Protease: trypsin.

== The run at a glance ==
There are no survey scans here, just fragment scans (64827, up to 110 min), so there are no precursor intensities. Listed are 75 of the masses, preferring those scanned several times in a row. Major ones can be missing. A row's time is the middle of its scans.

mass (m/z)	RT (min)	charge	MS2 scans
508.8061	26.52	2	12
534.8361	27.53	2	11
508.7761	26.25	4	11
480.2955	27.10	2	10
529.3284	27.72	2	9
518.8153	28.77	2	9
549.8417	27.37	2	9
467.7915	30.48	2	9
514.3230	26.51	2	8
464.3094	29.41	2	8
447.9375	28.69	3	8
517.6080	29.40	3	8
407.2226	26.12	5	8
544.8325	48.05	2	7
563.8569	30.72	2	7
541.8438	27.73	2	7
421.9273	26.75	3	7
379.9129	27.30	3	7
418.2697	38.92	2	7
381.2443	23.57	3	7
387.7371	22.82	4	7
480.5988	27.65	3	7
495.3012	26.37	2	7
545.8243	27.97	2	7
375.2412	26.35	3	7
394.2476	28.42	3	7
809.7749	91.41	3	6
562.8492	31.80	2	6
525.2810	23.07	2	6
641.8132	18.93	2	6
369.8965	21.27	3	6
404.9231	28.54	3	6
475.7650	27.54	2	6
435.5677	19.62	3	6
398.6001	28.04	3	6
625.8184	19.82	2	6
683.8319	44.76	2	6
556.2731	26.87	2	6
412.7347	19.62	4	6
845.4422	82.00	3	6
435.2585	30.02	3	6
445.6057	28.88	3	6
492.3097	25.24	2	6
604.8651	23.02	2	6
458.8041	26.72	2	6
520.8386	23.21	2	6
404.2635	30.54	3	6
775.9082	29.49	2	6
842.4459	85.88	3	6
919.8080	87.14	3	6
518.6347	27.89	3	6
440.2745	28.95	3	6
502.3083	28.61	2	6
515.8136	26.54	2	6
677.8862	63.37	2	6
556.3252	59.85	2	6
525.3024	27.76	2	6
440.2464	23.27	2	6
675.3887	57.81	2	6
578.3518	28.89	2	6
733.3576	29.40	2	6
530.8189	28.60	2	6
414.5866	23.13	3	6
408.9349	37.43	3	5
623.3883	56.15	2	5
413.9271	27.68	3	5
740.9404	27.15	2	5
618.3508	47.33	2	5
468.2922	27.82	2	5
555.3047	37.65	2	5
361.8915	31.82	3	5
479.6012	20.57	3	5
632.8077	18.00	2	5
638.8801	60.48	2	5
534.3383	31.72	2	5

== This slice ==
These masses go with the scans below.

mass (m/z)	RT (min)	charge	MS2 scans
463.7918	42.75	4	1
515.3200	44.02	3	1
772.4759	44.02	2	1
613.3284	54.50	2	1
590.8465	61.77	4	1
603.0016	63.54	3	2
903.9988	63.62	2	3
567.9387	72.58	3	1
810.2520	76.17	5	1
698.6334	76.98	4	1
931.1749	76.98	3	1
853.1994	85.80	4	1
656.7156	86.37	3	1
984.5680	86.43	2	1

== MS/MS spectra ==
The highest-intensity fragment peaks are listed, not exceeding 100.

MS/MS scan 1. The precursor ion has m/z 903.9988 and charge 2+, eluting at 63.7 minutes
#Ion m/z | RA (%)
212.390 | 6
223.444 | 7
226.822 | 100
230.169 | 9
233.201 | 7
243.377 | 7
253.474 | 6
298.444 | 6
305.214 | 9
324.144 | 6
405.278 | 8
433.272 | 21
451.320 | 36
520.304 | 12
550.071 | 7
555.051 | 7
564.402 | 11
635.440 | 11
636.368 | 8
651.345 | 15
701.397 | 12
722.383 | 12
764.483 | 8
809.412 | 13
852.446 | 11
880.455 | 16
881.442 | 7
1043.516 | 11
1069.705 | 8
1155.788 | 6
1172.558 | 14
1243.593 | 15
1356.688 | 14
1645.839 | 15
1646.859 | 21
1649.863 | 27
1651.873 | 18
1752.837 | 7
Best hit: (tmtpro)-QSMASAYEAIK(tmtpro) 0.99
Fragment ions:
* 451.320 = y1
* 433.272 = b1
* 880.455 = b6
* 1243.593 = b9
* 651.345 = b3
* 1356.688 = b10
* 1172.558 = b8
* 809.412 = b5
* 520.304 = b2
* 722.383 = b4
* 1043.516 = b7
* 564.402 = y2
* 635.440 = y3
* 305.214 = whole tag
* 764.483 = y4
* 405.278 = a1

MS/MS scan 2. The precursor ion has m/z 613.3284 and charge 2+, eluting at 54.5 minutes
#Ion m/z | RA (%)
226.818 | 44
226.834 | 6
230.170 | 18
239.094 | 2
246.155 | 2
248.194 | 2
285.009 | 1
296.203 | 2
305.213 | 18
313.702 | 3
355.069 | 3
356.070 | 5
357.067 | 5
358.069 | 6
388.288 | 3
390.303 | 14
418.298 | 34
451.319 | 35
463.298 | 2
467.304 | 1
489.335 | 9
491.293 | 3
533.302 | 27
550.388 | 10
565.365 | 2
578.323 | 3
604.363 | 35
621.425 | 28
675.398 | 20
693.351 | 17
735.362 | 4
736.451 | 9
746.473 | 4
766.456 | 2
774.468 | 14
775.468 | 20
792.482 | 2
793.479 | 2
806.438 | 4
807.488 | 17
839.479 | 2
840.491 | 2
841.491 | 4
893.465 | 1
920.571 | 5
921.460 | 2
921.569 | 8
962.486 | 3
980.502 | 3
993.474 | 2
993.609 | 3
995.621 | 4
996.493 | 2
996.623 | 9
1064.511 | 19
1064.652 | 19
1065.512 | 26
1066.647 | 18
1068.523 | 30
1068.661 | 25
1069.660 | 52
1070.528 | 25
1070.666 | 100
Best hit: (tmtpro)-WSDLSSAR 0.90
Fragment ions:
* 533.302 = y5
* 305.213 = whole tag
* 693.351 = b3
* 735.362 = y7
* 806.438 = b4
* 491.293 = b1
* 578.323 = b2
* 980.502 = b6
* 962.486 = b6-H2O
* 463.298 = a1
* 246.155 = y2
* 893.465 = b5

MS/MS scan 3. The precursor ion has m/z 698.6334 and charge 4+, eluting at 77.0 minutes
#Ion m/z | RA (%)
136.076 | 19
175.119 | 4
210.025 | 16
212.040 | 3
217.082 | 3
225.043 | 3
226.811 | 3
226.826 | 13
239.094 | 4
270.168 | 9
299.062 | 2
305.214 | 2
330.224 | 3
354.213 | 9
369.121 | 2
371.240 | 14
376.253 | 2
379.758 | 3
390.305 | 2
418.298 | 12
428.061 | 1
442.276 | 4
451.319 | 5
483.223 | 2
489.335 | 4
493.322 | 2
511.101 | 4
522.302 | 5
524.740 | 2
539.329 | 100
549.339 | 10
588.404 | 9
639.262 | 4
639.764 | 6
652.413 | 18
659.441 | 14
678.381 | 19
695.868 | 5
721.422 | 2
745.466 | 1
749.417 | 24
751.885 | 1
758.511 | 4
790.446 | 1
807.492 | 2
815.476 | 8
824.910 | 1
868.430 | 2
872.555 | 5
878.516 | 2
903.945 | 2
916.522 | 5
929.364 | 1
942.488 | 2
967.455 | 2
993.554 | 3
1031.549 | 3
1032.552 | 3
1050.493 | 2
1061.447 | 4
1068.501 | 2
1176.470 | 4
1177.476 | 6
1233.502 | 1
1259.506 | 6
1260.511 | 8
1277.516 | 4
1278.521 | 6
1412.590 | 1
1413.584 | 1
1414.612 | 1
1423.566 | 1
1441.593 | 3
Best hit: (tmtpro)-ALVAVNLASEEPYHN(deam)ALNEK(tmtpro) 0.95
Fragment ions:
* 136.076 = immonium Y
* 659.441 = b4
* 588.404 = b3
* 872.555 = b6
* 695.868 = y9^2
* 451.319 = y1
* 758.511 = b5
* 489.335 = b2
* 993.554 = y6
* 903.945 = y13^2
* 868.430 = y12^2
* 878.516 = y5
* 305.214 = whole tag
* 807.492 = y4
* 376.253 = b1
* 824.910 = y11^2
* 751.885 = y10-NH3^2

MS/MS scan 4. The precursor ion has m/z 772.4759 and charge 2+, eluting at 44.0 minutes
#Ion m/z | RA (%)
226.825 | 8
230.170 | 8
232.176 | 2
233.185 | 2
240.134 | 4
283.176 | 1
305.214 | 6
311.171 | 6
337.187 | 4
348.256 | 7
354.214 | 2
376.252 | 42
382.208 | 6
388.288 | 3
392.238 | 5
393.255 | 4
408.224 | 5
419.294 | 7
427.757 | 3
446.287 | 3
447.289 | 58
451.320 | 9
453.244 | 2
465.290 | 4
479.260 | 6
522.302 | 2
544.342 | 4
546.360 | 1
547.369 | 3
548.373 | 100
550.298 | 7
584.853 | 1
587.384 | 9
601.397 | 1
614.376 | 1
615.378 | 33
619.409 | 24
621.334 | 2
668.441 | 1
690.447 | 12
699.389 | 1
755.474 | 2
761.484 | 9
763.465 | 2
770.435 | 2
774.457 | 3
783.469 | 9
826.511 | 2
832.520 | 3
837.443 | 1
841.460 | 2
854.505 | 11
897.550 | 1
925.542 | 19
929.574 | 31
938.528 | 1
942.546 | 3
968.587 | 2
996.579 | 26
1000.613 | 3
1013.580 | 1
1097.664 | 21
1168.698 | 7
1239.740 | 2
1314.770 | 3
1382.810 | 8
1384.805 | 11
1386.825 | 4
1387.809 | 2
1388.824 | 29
Best hit: (tmtpro)-AAPAPAAAAPK(tmtpro) 0.99
Fragment ions:
* 548.373 = y2
* 447.289 = b2
* 376.252 = b1
* 615.378 = b4
* 929.574 = y7
* 996.579 = b9
* 619.409 = y3
* 1097.664 = y9
* 925.542 = b8
* 690.447 = y4
* 854.505 = b7
* 587.384 = a4
* 783.469 = b6
* 761.484 = y5
* 451.320 = y1
* 419.294 = a2
* 348.256 = a1
* 1168.698 = y10
* 305.214 = whole tag
* 382.208 = internal-PAAAA
* 311.171 = internal-APAA
* 479.260 = internal-PAPAAA
* 408.224 = internal-PAPAA
* 240.134 = internal-APA
* 337.187 = internal-APAP
* 465.290 = y7^2
* 544.342 = b3
* 1000.613 = y8
* 832.520 = y6
* 755.474 = a6
* 826.511 = a7
* 763.465 = prec-H2O^2
* 968.587 = a9
* 584.853 = y10^2
* 897.550 = a8
* 601.397 = y3-H2O

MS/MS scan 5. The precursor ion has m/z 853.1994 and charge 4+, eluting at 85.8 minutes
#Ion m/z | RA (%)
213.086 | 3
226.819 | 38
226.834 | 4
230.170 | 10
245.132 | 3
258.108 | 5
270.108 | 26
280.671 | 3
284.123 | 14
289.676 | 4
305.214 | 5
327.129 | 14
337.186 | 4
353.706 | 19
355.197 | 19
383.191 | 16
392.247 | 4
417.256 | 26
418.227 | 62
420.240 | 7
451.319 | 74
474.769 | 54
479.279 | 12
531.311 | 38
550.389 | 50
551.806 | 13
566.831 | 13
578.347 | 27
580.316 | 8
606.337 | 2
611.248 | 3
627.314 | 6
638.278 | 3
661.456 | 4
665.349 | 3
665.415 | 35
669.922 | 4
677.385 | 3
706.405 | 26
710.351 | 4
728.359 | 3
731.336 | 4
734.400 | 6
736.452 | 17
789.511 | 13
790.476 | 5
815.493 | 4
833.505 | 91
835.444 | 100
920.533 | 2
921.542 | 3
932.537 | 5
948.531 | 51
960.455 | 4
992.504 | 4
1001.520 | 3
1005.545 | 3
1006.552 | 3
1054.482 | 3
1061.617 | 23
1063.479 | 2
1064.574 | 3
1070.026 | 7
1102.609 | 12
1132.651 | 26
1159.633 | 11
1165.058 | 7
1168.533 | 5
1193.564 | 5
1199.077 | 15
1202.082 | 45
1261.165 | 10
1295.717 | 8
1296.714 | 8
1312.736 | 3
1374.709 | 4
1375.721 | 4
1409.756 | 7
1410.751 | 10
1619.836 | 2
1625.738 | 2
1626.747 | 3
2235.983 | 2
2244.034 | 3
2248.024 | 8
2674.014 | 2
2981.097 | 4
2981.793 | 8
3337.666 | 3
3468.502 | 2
Best hit: (tmtpro)-SSVQEILAYNPDGIMLTNGPGDPADVK(tmtpro) 0.99
Fragment ions:
* 835.444 = b5
* 833.505 = y5
* 451.319 = y1
* 474.769 = y6^2
* 948.531 = b6
* 550.389 = y2
* 665.415 = y3
* 578.347 = b3
* 1132.651 = b8
* 417.256 = y5^2
* 706.405 = b4
* 270.108 = internal-PDG
* 1061.617 = b7
* 736.452 = y4
* 383.191 = internal-PDGI
* 284.123 = internal-DPA
* 327.129 = internal-NPD
* 551.806 = y8^2
* 1102.609 = y8
* 479.279 = b2
* 1159.633 = y9
* 1410.751 = b10 iso1
* 580.316 = y9^2
* 1296.714 = b9 iso1
* 1295.717 = b9
* 1409.756 = b10
* 627.314 = internal-PDGIML
* 305.214 = whole tag
* 258.108 = internal-QE
* 815.493 = y5-H2O
* 1375.721 = y11 iso1
* 1374.709 = y11
* 392.247 = b1
* 992.504 = y17-NH3^2
* 213.086 = internal-PD
* 245.132 = internal-IM
* 1006.552 = y7 iso1
* 1005.545 = y7
* 920.533 = a6

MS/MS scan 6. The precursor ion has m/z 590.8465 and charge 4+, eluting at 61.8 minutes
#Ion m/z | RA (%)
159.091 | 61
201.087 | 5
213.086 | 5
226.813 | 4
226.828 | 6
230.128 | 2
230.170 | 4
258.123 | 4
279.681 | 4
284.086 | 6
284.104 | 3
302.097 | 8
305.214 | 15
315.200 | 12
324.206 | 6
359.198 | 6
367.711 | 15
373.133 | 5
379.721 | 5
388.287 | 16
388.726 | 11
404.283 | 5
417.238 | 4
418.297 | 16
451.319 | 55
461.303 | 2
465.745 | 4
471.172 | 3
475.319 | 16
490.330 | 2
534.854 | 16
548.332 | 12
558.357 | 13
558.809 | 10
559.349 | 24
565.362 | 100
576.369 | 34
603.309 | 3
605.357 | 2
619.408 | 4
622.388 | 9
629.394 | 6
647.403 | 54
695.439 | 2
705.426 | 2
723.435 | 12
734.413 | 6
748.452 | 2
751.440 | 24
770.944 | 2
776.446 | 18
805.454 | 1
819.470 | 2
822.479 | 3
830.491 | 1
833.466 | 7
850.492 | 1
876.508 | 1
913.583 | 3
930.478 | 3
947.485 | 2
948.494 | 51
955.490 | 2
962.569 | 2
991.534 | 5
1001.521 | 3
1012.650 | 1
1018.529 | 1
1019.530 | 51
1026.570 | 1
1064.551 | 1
Best hit: (tmtpro)-VAFTPDEEVGK(tmtpro)GAK(tmtpro) 0.90
Fragment ions:
* 451.319 = y1
* 475.319 = b2
* 534.854 = y5^2
* 305.214 = whole tag
* 723.435 = b4
* 622.388 = b3
* 404.283 = b1
* 705.426 = b4-H2O
* 770.944 = y9^2
* 819.470 = y10^2
* 695.439 = a4
* 1064.551 = b7
Likely co-fragmented peptide: (tmtpro)-LGTAEGDAWNK(tmtpro) (3+, m/z 590.66): y2 565.362, b3 576.369, b4 647.403, y3 751.440, b5 776.446, y4 822.479, b6 833.466, b7 948.494, b8 1019.530

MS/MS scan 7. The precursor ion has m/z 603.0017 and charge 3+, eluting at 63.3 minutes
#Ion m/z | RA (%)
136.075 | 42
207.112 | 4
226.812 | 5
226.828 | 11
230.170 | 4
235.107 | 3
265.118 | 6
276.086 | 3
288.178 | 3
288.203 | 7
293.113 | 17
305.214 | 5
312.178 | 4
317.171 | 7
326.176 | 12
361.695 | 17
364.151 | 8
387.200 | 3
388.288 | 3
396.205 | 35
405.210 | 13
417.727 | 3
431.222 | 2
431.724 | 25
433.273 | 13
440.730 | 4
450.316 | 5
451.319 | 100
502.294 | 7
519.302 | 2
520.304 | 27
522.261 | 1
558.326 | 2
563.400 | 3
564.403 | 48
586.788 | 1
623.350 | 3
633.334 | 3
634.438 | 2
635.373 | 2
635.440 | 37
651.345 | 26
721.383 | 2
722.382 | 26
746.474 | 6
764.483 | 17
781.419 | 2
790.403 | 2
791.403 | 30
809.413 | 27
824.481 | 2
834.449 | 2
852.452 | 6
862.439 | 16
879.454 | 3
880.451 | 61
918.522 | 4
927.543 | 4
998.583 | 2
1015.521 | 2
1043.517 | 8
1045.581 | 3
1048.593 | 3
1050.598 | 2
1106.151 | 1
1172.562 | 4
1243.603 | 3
Same neutral mass as scan 1, in a different charge state and at about the same time. Recurring here: scan 1's b6, b7, b8, b9, y1, y2, y3 and y4.
Best hit: (tmtpro)-QSMASAYEAIK(tmtpro) 0.99
Fragment ions:
* 451.319 = y1
* 880.451 = b6
* 564.403 = y2
* 136.075 = immonium Y
* 635.440 = y3
* 791.403 = b5-H2O
* 809.413 = b5
* 520.304 = b2
* 722.382 = b4
* 651.345 = b3
* 764.483 = y4
* 293.113 = internal-YE
* 862.439 = b6-H2O
* 433.273 = b1
* 364.151 = internal-AYE
* 1043.517 = b7
* 502.294 = b2-H2O
* 265.118 = internal-YE-CO
* 852.452 = a6
* 746.474 = y4-H2O
* 305.214 = whole tag
* 927.543 = y5
* 207.112 = internal-AY-CO
* 1172.562 = b8
* 235.107 = internal-AY
* 623.350 = a3
* 633.334 = b3-H2O
* 1243.603 = b9
* 781.419 = a5
* 1015.521 = a7
* 998.583 = y6

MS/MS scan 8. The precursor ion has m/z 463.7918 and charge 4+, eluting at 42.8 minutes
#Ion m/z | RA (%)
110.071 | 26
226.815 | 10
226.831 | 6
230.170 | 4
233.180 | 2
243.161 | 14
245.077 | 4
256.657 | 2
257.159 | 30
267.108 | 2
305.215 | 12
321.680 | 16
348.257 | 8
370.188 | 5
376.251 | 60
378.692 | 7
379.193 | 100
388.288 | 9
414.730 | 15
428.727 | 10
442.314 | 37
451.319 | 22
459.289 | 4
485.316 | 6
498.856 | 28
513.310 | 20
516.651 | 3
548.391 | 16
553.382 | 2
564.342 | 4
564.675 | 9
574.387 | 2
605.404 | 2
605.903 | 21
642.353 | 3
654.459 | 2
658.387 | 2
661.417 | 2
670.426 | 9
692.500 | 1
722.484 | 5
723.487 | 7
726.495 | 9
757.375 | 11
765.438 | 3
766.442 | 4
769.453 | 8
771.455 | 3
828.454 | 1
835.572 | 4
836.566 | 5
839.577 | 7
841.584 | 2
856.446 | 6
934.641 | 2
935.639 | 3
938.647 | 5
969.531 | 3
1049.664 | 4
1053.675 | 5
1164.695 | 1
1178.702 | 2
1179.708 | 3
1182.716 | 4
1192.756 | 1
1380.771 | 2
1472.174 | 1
Best hit: (tmtpro)-AHEDVIK(tmtpro)K(tmtpro) 0.50 or (tmtpro)-AHEDVLK(tmtpro)K(tmtpro) 0.50
These differ only by I and L, which have the same mass.
Fragment ions for the first candidate:
* 379.193 = b4^2
* 376.251 = b1
* 442.314 = y2^2
* 257.159 = b2^2
* 498.856 = y3^2
* 110.071 = immonium H
* 451.319 = y1
* 605.903 = y5^2
* 513.310 = b2
* 321.680 = b3^2
* 548.391 = y4^2
* 305.215 = whole tag
* 757.375 = b4
* 428.727 = b5^2
* 670.426 = y6^2
* 348.257 = a1
* 856.446 = b5
* 485.316 = a2
* 370.188 = b4-H2O^2
* 459.289 = prec-H2O^4
* 245.077 = internal-ED
* 642.353 = b3
* 969.531 = b6
* 661.417 = y6-H2O^2
* 267.108 = internal-HE
* 828.454 = a5

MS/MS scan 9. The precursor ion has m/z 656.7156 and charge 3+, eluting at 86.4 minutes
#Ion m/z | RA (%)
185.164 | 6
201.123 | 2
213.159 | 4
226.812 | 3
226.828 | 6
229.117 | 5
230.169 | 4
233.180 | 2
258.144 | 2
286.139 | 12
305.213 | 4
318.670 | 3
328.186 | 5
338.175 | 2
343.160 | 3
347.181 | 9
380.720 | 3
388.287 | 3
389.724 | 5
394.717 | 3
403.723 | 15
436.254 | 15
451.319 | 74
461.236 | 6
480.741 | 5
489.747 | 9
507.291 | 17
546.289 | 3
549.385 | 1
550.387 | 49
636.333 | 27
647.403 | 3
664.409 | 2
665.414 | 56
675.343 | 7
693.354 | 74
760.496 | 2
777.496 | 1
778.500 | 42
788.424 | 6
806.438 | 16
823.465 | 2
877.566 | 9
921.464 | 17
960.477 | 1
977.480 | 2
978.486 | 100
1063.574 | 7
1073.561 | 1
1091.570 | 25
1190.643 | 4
Best hit: (tmtpro)-MAEGIDGLVLDVK(tmtpro) 0.99
Fragment ions:
* 978.486 = b7
* 693.354 = b4
* 451.319 = y1
* 665.414 = y3
* 550.387 = y2
* 778.500 = y4
* 636.333 = b3
* 1091.570 = b8
* 507.291 = b2
* 921.464 = b6
* 806.438 = b5
* 436.254 = b1
* 286.139 = internal-GID
* 877.566 = y5
* 675.343 = b4-H2O
* 1063.574 = a8
* 788.424 = b5-H2O
* 185.164 = internal-LV-CO
* 328.186 = internal-VLD
* 229.117 = internal-ID
* 305.213 = whole tag
* 1190.643 = b9
* 213.159 = internal-LV
* 647.403 = y3-H2O
* 343.160 = internal-GIDG
* 201.123 = internal-ID-CO
* 1073.561 = b8-H2O
* 960.477 = b7-H2O

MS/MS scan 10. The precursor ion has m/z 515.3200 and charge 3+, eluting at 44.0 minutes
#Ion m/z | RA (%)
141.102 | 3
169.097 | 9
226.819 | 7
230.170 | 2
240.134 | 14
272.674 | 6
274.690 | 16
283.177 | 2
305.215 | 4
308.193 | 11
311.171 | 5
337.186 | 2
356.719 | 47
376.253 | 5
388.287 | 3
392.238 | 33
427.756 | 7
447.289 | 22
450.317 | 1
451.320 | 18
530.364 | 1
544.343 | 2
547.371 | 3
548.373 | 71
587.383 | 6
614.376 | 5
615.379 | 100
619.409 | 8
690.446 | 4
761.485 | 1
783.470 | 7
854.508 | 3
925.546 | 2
Same neutral mass as scan 4, at another charge and at about the same time. Shared peaks include scan 4's b6, b7, b8, y1, y2, y3, y4 and y5.
Best hit: (tmtpro)-AAPAPAAAAPK(tmtpro) 0.99
Fragment ions:
* 615.379 = b4
* 548.373 = y2
* 447.289 = b2
* 451.320 = y1
* 274.690 = y2^2
* 240.134 = internal-APA
* 169.097 = internal-AP
* 619.409 = y3
* 783.470 = b6
* 587.383 = a4
* 311.171 = internal-APAA
* 376.253 = b1
* 690.446 = y4
* 305.215 = whole tag
* 854.508 = b7
* 141.102 = internal-AP-CO
* 337.186 = internal-APAP
* 544.343 = b3
* 925.546 = b8
* 761.485 = y5
* 530.364 = y2-H2O

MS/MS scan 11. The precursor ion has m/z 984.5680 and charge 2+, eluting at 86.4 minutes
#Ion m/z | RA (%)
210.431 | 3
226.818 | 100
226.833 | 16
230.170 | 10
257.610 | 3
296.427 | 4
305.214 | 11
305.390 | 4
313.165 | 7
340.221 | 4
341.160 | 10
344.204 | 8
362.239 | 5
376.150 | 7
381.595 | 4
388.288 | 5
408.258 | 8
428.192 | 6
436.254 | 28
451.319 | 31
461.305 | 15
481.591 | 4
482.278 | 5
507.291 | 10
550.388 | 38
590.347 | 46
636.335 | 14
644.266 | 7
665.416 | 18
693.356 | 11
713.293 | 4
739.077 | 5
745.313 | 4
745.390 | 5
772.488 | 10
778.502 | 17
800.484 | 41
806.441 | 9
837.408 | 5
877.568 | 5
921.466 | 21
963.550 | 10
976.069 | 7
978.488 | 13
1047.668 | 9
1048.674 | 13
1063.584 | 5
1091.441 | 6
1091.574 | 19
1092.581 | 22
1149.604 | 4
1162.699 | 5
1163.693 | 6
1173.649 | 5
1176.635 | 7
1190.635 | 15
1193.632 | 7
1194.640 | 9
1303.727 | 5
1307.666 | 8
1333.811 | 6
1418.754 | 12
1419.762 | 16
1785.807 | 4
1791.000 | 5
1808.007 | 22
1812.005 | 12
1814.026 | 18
The same neutral mass as scan 9, at another charge and at about the same time. The peaks in common include scan 9's b7, b8, b9, y1, y2, y3, y4 and y5.
Best hit: (tmtpro)-MAEGIDGLVLDVK(tmtpro) 0.99
Fragment ions:
* 550.388 = y2
* 451.319 = y1
* 436.254 = b1
* 1092.581 = b8 iso1
* 921.466 = b6
* 1091.574 = b8
* 665.416 = y3
* 778.502 = y4
* 1419.762 = b11 iso1
* 1190.635 = b9
* 636.335 = b3
* 978.488 = b7
* 1418.754 = b11
* 693.356 = b4
* 305.214 = whole tag
* 507.291 = b2
* 1047.668 = y7
* 806.441 = b5
* 408.258 = a1
* 1163.693 = y8 iso1
* 877.568 = y5
* 1063.584 = a8
* 1162.699 = y8
* 1303.727 = b10

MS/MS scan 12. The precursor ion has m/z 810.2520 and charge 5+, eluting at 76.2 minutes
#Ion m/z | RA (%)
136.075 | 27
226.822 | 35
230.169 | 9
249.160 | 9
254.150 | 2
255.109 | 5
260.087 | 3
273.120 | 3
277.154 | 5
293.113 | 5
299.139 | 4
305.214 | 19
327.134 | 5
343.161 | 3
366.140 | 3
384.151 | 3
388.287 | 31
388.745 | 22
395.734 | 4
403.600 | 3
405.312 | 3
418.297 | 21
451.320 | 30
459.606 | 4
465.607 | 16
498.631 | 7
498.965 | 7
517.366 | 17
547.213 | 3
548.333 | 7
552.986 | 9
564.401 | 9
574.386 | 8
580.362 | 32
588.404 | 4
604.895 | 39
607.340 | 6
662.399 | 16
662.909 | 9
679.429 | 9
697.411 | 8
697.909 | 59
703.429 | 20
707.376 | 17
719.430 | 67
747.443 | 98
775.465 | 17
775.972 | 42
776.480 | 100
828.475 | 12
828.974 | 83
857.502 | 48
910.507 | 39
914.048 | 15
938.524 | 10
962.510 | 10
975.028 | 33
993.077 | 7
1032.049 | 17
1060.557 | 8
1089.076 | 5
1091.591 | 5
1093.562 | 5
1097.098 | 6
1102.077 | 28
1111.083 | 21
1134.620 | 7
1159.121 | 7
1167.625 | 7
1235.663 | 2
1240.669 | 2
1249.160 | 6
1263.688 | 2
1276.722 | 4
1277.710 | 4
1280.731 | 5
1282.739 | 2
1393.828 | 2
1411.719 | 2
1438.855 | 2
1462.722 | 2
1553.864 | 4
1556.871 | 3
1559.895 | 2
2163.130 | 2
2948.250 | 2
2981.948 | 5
Best hit: (tmtpro)-IVGESGDK(tmtpro)VYYENGTLYINDK(tmtpro)PVEK(tmtpro) 0.99
Fragment ions:
* 776.480 = y4
* 747.443 = b9^2
* 828.974 = b10^2
* 719.430 = y7^2
* 697.909 = b8^2
* 857.502 = y9^2
* 775.972 = y8^2
* 910.507 = b11^2
* 604.895 = y5^2
* 975.028 = b12^2
* 580.362 = y2
* 451.320 = y1
* 1102.077 = b15-H2O^2
* 136.075 = immonium Y
* 388.745 = y4^2
* 1111.083 = b15^2
* 418.297 = b1
* 703.429 = b4
* 305.214 = whole tag
* 1032.049 = b13^2
* 775.465 = internal-INDK(tmtpro)
* 517.366 = b2
* 914.048 = y10^2
* 962.510 = b7
* 679.429 = y3
* 249.160 = internal-LY-CO
* 574.386 = b3
* 1060.557 = b14^2
* 548.333 = internal-DK(tmtpro)
* 993.077 = y12^2
* 1159.121 = b16-NH3^2
* 1167.625 = b16^2
* 1249.160 = b17^2
* 327.134 = internal-YY
* 277.154 = internal-LY
* 293.113 = internal-YE
* 255.109 = internal-NGT-H2O
* 299.139 = internal-YY-CO
* 403.600 = y5^3
* 343.161 = internal-IND
* 260.087 = internal-SGD
* 273.120 = internal-NGT
* 1411.719 = b20-NH3^2

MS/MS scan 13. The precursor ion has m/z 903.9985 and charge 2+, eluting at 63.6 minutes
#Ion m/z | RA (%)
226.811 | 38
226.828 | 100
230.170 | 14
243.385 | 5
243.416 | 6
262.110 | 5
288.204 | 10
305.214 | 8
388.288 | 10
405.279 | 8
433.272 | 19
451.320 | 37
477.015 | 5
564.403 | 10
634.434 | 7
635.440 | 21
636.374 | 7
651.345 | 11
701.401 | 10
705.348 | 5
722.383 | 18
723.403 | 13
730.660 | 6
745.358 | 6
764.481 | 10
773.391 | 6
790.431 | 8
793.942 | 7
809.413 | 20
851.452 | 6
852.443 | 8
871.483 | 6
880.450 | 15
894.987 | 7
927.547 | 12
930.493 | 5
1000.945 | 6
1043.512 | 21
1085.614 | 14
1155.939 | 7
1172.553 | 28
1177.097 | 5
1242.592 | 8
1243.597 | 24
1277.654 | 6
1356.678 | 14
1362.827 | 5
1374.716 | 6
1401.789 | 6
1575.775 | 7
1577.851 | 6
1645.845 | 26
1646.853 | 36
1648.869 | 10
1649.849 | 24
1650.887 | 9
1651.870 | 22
The same precursor as scan 1 and at about the same time. Shared peaks include scan 1's b7, b8, b9, b10, y1, y2, y3 and y4.
Best hit: (tmtpro)-QSMASAYEAIK(tmtpro) 0.99
Fragment ions:
* 451.320 = y1
* 1172.553 = b8
* 1243.597 = b9
* 635.440 = y3
* 1043.512 = b7
* 809.413 = b5
* 433.272 = b1
* 722.383 = b4
* 880.450 = b6
* 1085.614 = y7
* 1356.678 = b10
* 927.547 = y5
* 651.345 = b3
* 764.481 = y4
* 564.403 = y2
* 405.279 = a1
* 305.214 = whole tag
* 894.987 = prec-H2O^2
* 1374.716 = y10
* 705.348 = b4-NH3

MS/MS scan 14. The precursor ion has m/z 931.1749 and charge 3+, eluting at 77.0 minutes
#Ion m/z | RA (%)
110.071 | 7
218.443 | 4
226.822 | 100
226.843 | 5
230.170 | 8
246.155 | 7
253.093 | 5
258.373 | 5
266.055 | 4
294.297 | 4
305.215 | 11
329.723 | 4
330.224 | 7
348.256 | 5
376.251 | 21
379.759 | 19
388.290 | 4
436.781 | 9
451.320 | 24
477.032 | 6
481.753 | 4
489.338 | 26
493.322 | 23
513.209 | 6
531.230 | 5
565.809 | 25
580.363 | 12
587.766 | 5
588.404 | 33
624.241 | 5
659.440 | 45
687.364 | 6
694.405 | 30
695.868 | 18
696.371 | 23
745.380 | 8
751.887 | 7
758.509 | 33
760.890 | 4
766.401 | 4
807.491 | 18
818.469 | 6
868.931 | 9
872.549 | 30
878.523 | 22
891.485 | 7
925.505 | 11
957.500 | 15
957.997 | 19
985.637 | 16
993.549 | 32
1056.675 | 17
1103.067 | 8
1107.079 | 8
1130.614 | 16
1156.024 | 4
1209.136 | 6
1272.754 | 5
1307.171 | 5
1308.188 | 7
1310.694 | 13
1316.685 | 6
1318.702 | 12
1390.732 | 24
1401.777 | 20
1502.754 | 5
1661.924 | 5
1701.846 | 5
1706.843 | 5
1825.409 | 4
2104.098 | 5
Same neutral mass as scan 3, in a different charge state and at about the same time. Shared peaks include scan 3's b4, b5, b6, y1, y4, y5, y6 and y9^2.
Best hit: (tmtpro)-ALVAVNLASEEPYHN(deam)ALNEK(tmtpro) 0.99
Fragment ions:
* 659.440 = b4
* 758.509 = b5
* 588.404 = b3
* 993.549 = y6
* 872.549 = b6
* 694.405 = y3
* 489.338 = b2
* 565.809 = y7^2
* 451.320 = y1
* 1390.732 = y9
* 696.371 = y9^2 iso1
* 878.523 = y5
* 376.251 = b1
* 1401.777 = b11
* 957.997 = b15^2 iso1
* 695.868 = y9^2
* 807.491 = y4
* 1056.675 = b8
* 1130.614 = y7
* 985.637 = b7
* 957.500 = b15^2
* 580.363 = y2
* 305.215 = whole tag
* 925.505 = prec-NH3^3
* 110.071 = immonium H
* 513.209 = internal-PYHN(deam)
* 253.093 = internal-HN(deam)
* 348.256 = a1
* 1502.754 = y10-NH3
* 1272.754 = b10

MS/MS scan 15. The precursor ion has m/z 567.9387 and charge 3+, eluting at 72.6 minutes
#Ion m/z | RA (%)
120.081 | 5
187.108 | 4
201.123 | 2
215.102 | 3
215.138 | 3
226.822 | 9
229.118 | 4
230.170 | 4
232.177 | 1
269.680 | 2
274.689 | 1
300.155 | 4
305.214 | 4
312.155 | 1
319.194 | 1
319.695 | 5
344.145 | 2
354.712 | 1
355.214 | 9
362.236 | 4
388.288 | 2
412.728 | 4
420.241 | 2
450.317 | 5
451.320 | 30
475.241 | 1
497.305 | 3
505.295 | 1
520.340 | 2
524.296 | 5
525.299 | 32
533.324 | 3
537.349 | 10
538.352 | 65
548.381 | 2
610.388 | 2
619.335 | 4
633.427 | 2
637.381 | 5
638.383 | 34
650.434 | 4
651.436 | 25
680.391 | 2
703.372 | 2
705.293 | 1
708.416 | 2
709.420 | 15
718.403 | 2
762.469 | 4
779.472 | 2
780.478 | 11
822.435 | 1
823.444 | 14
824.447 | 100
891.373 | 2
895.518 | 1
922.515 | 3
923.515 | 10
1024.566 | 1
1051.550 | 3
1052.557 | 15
Best hit: (tmtpro)-VEFMWDDYHR 0.90
Fragment ions:
* 120.081 = immonium F
* 305.214 = whole tag
* 533.324 = b2
* 891.373 = y6
* 680.391 = b3
* 344.145 = y5-H2O^2
* 705.293 = y5
* 475.241 = y3
Likely co-fragmented peptide: (tmtpro)-GYLADVELSK(tmtpro) (3+, m/z 568.33): y1 451.320, b2 525.299, y2 538.352, b3 638.383, y3 651.436, b4 709.420, y4 780.478, b5 824.447, b6 923.515, b7 1052.557

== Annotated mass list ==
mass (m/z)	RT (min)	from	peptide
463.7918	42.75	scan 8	(tmtpro)-AHEDVIK(tmtpro)K(tmtpro) (I or L uncertain)
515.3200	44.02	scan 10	(tmtpro)-AAPAPAAAAPK(tmtpro)
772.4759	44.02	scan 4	(tmtpro)-AAPAPAAAAPK(tmtpro)
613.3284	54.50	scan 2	(tmtpro)-WSDLSSAR
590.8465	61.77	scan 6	(tmtpro)-VAFTPDEEVGK(tmtpro)GAK(tmtpro)
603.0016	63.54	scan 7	(tmtpro)-QSMASAYEAIK(tmtpro)
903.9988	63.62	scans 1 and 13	(tmtpro)-QSMASAYEAIK(tmtpro)
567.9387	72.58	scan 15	(tmtpro)-VEFMWDDYHR
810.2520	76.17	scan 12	(tmtpro)-IVGESGDK(tmtpro)VYYENGTLYINDK(tmtpro)PVEK(tmtpro)
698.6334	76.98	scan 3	(tmtpro)-ALVAVNLASEEPYHN(deam)ALNEK(tmtpro)
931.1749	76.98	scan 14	(tmtpro)-ALVAVNLASEEPYHN(deam)ALNEK(tmtpro)
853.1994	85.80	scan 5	(tmtpro)-SSVQEILAYNPDGIMLTNGPGDPADVK(tmtpro)
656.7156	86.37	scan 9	(tmtpro)-MAEGIDGLVLDVK(tmtpro)
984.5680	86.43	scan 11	(tmtpro)-MAEGIDGLVLDVK(tmtpro)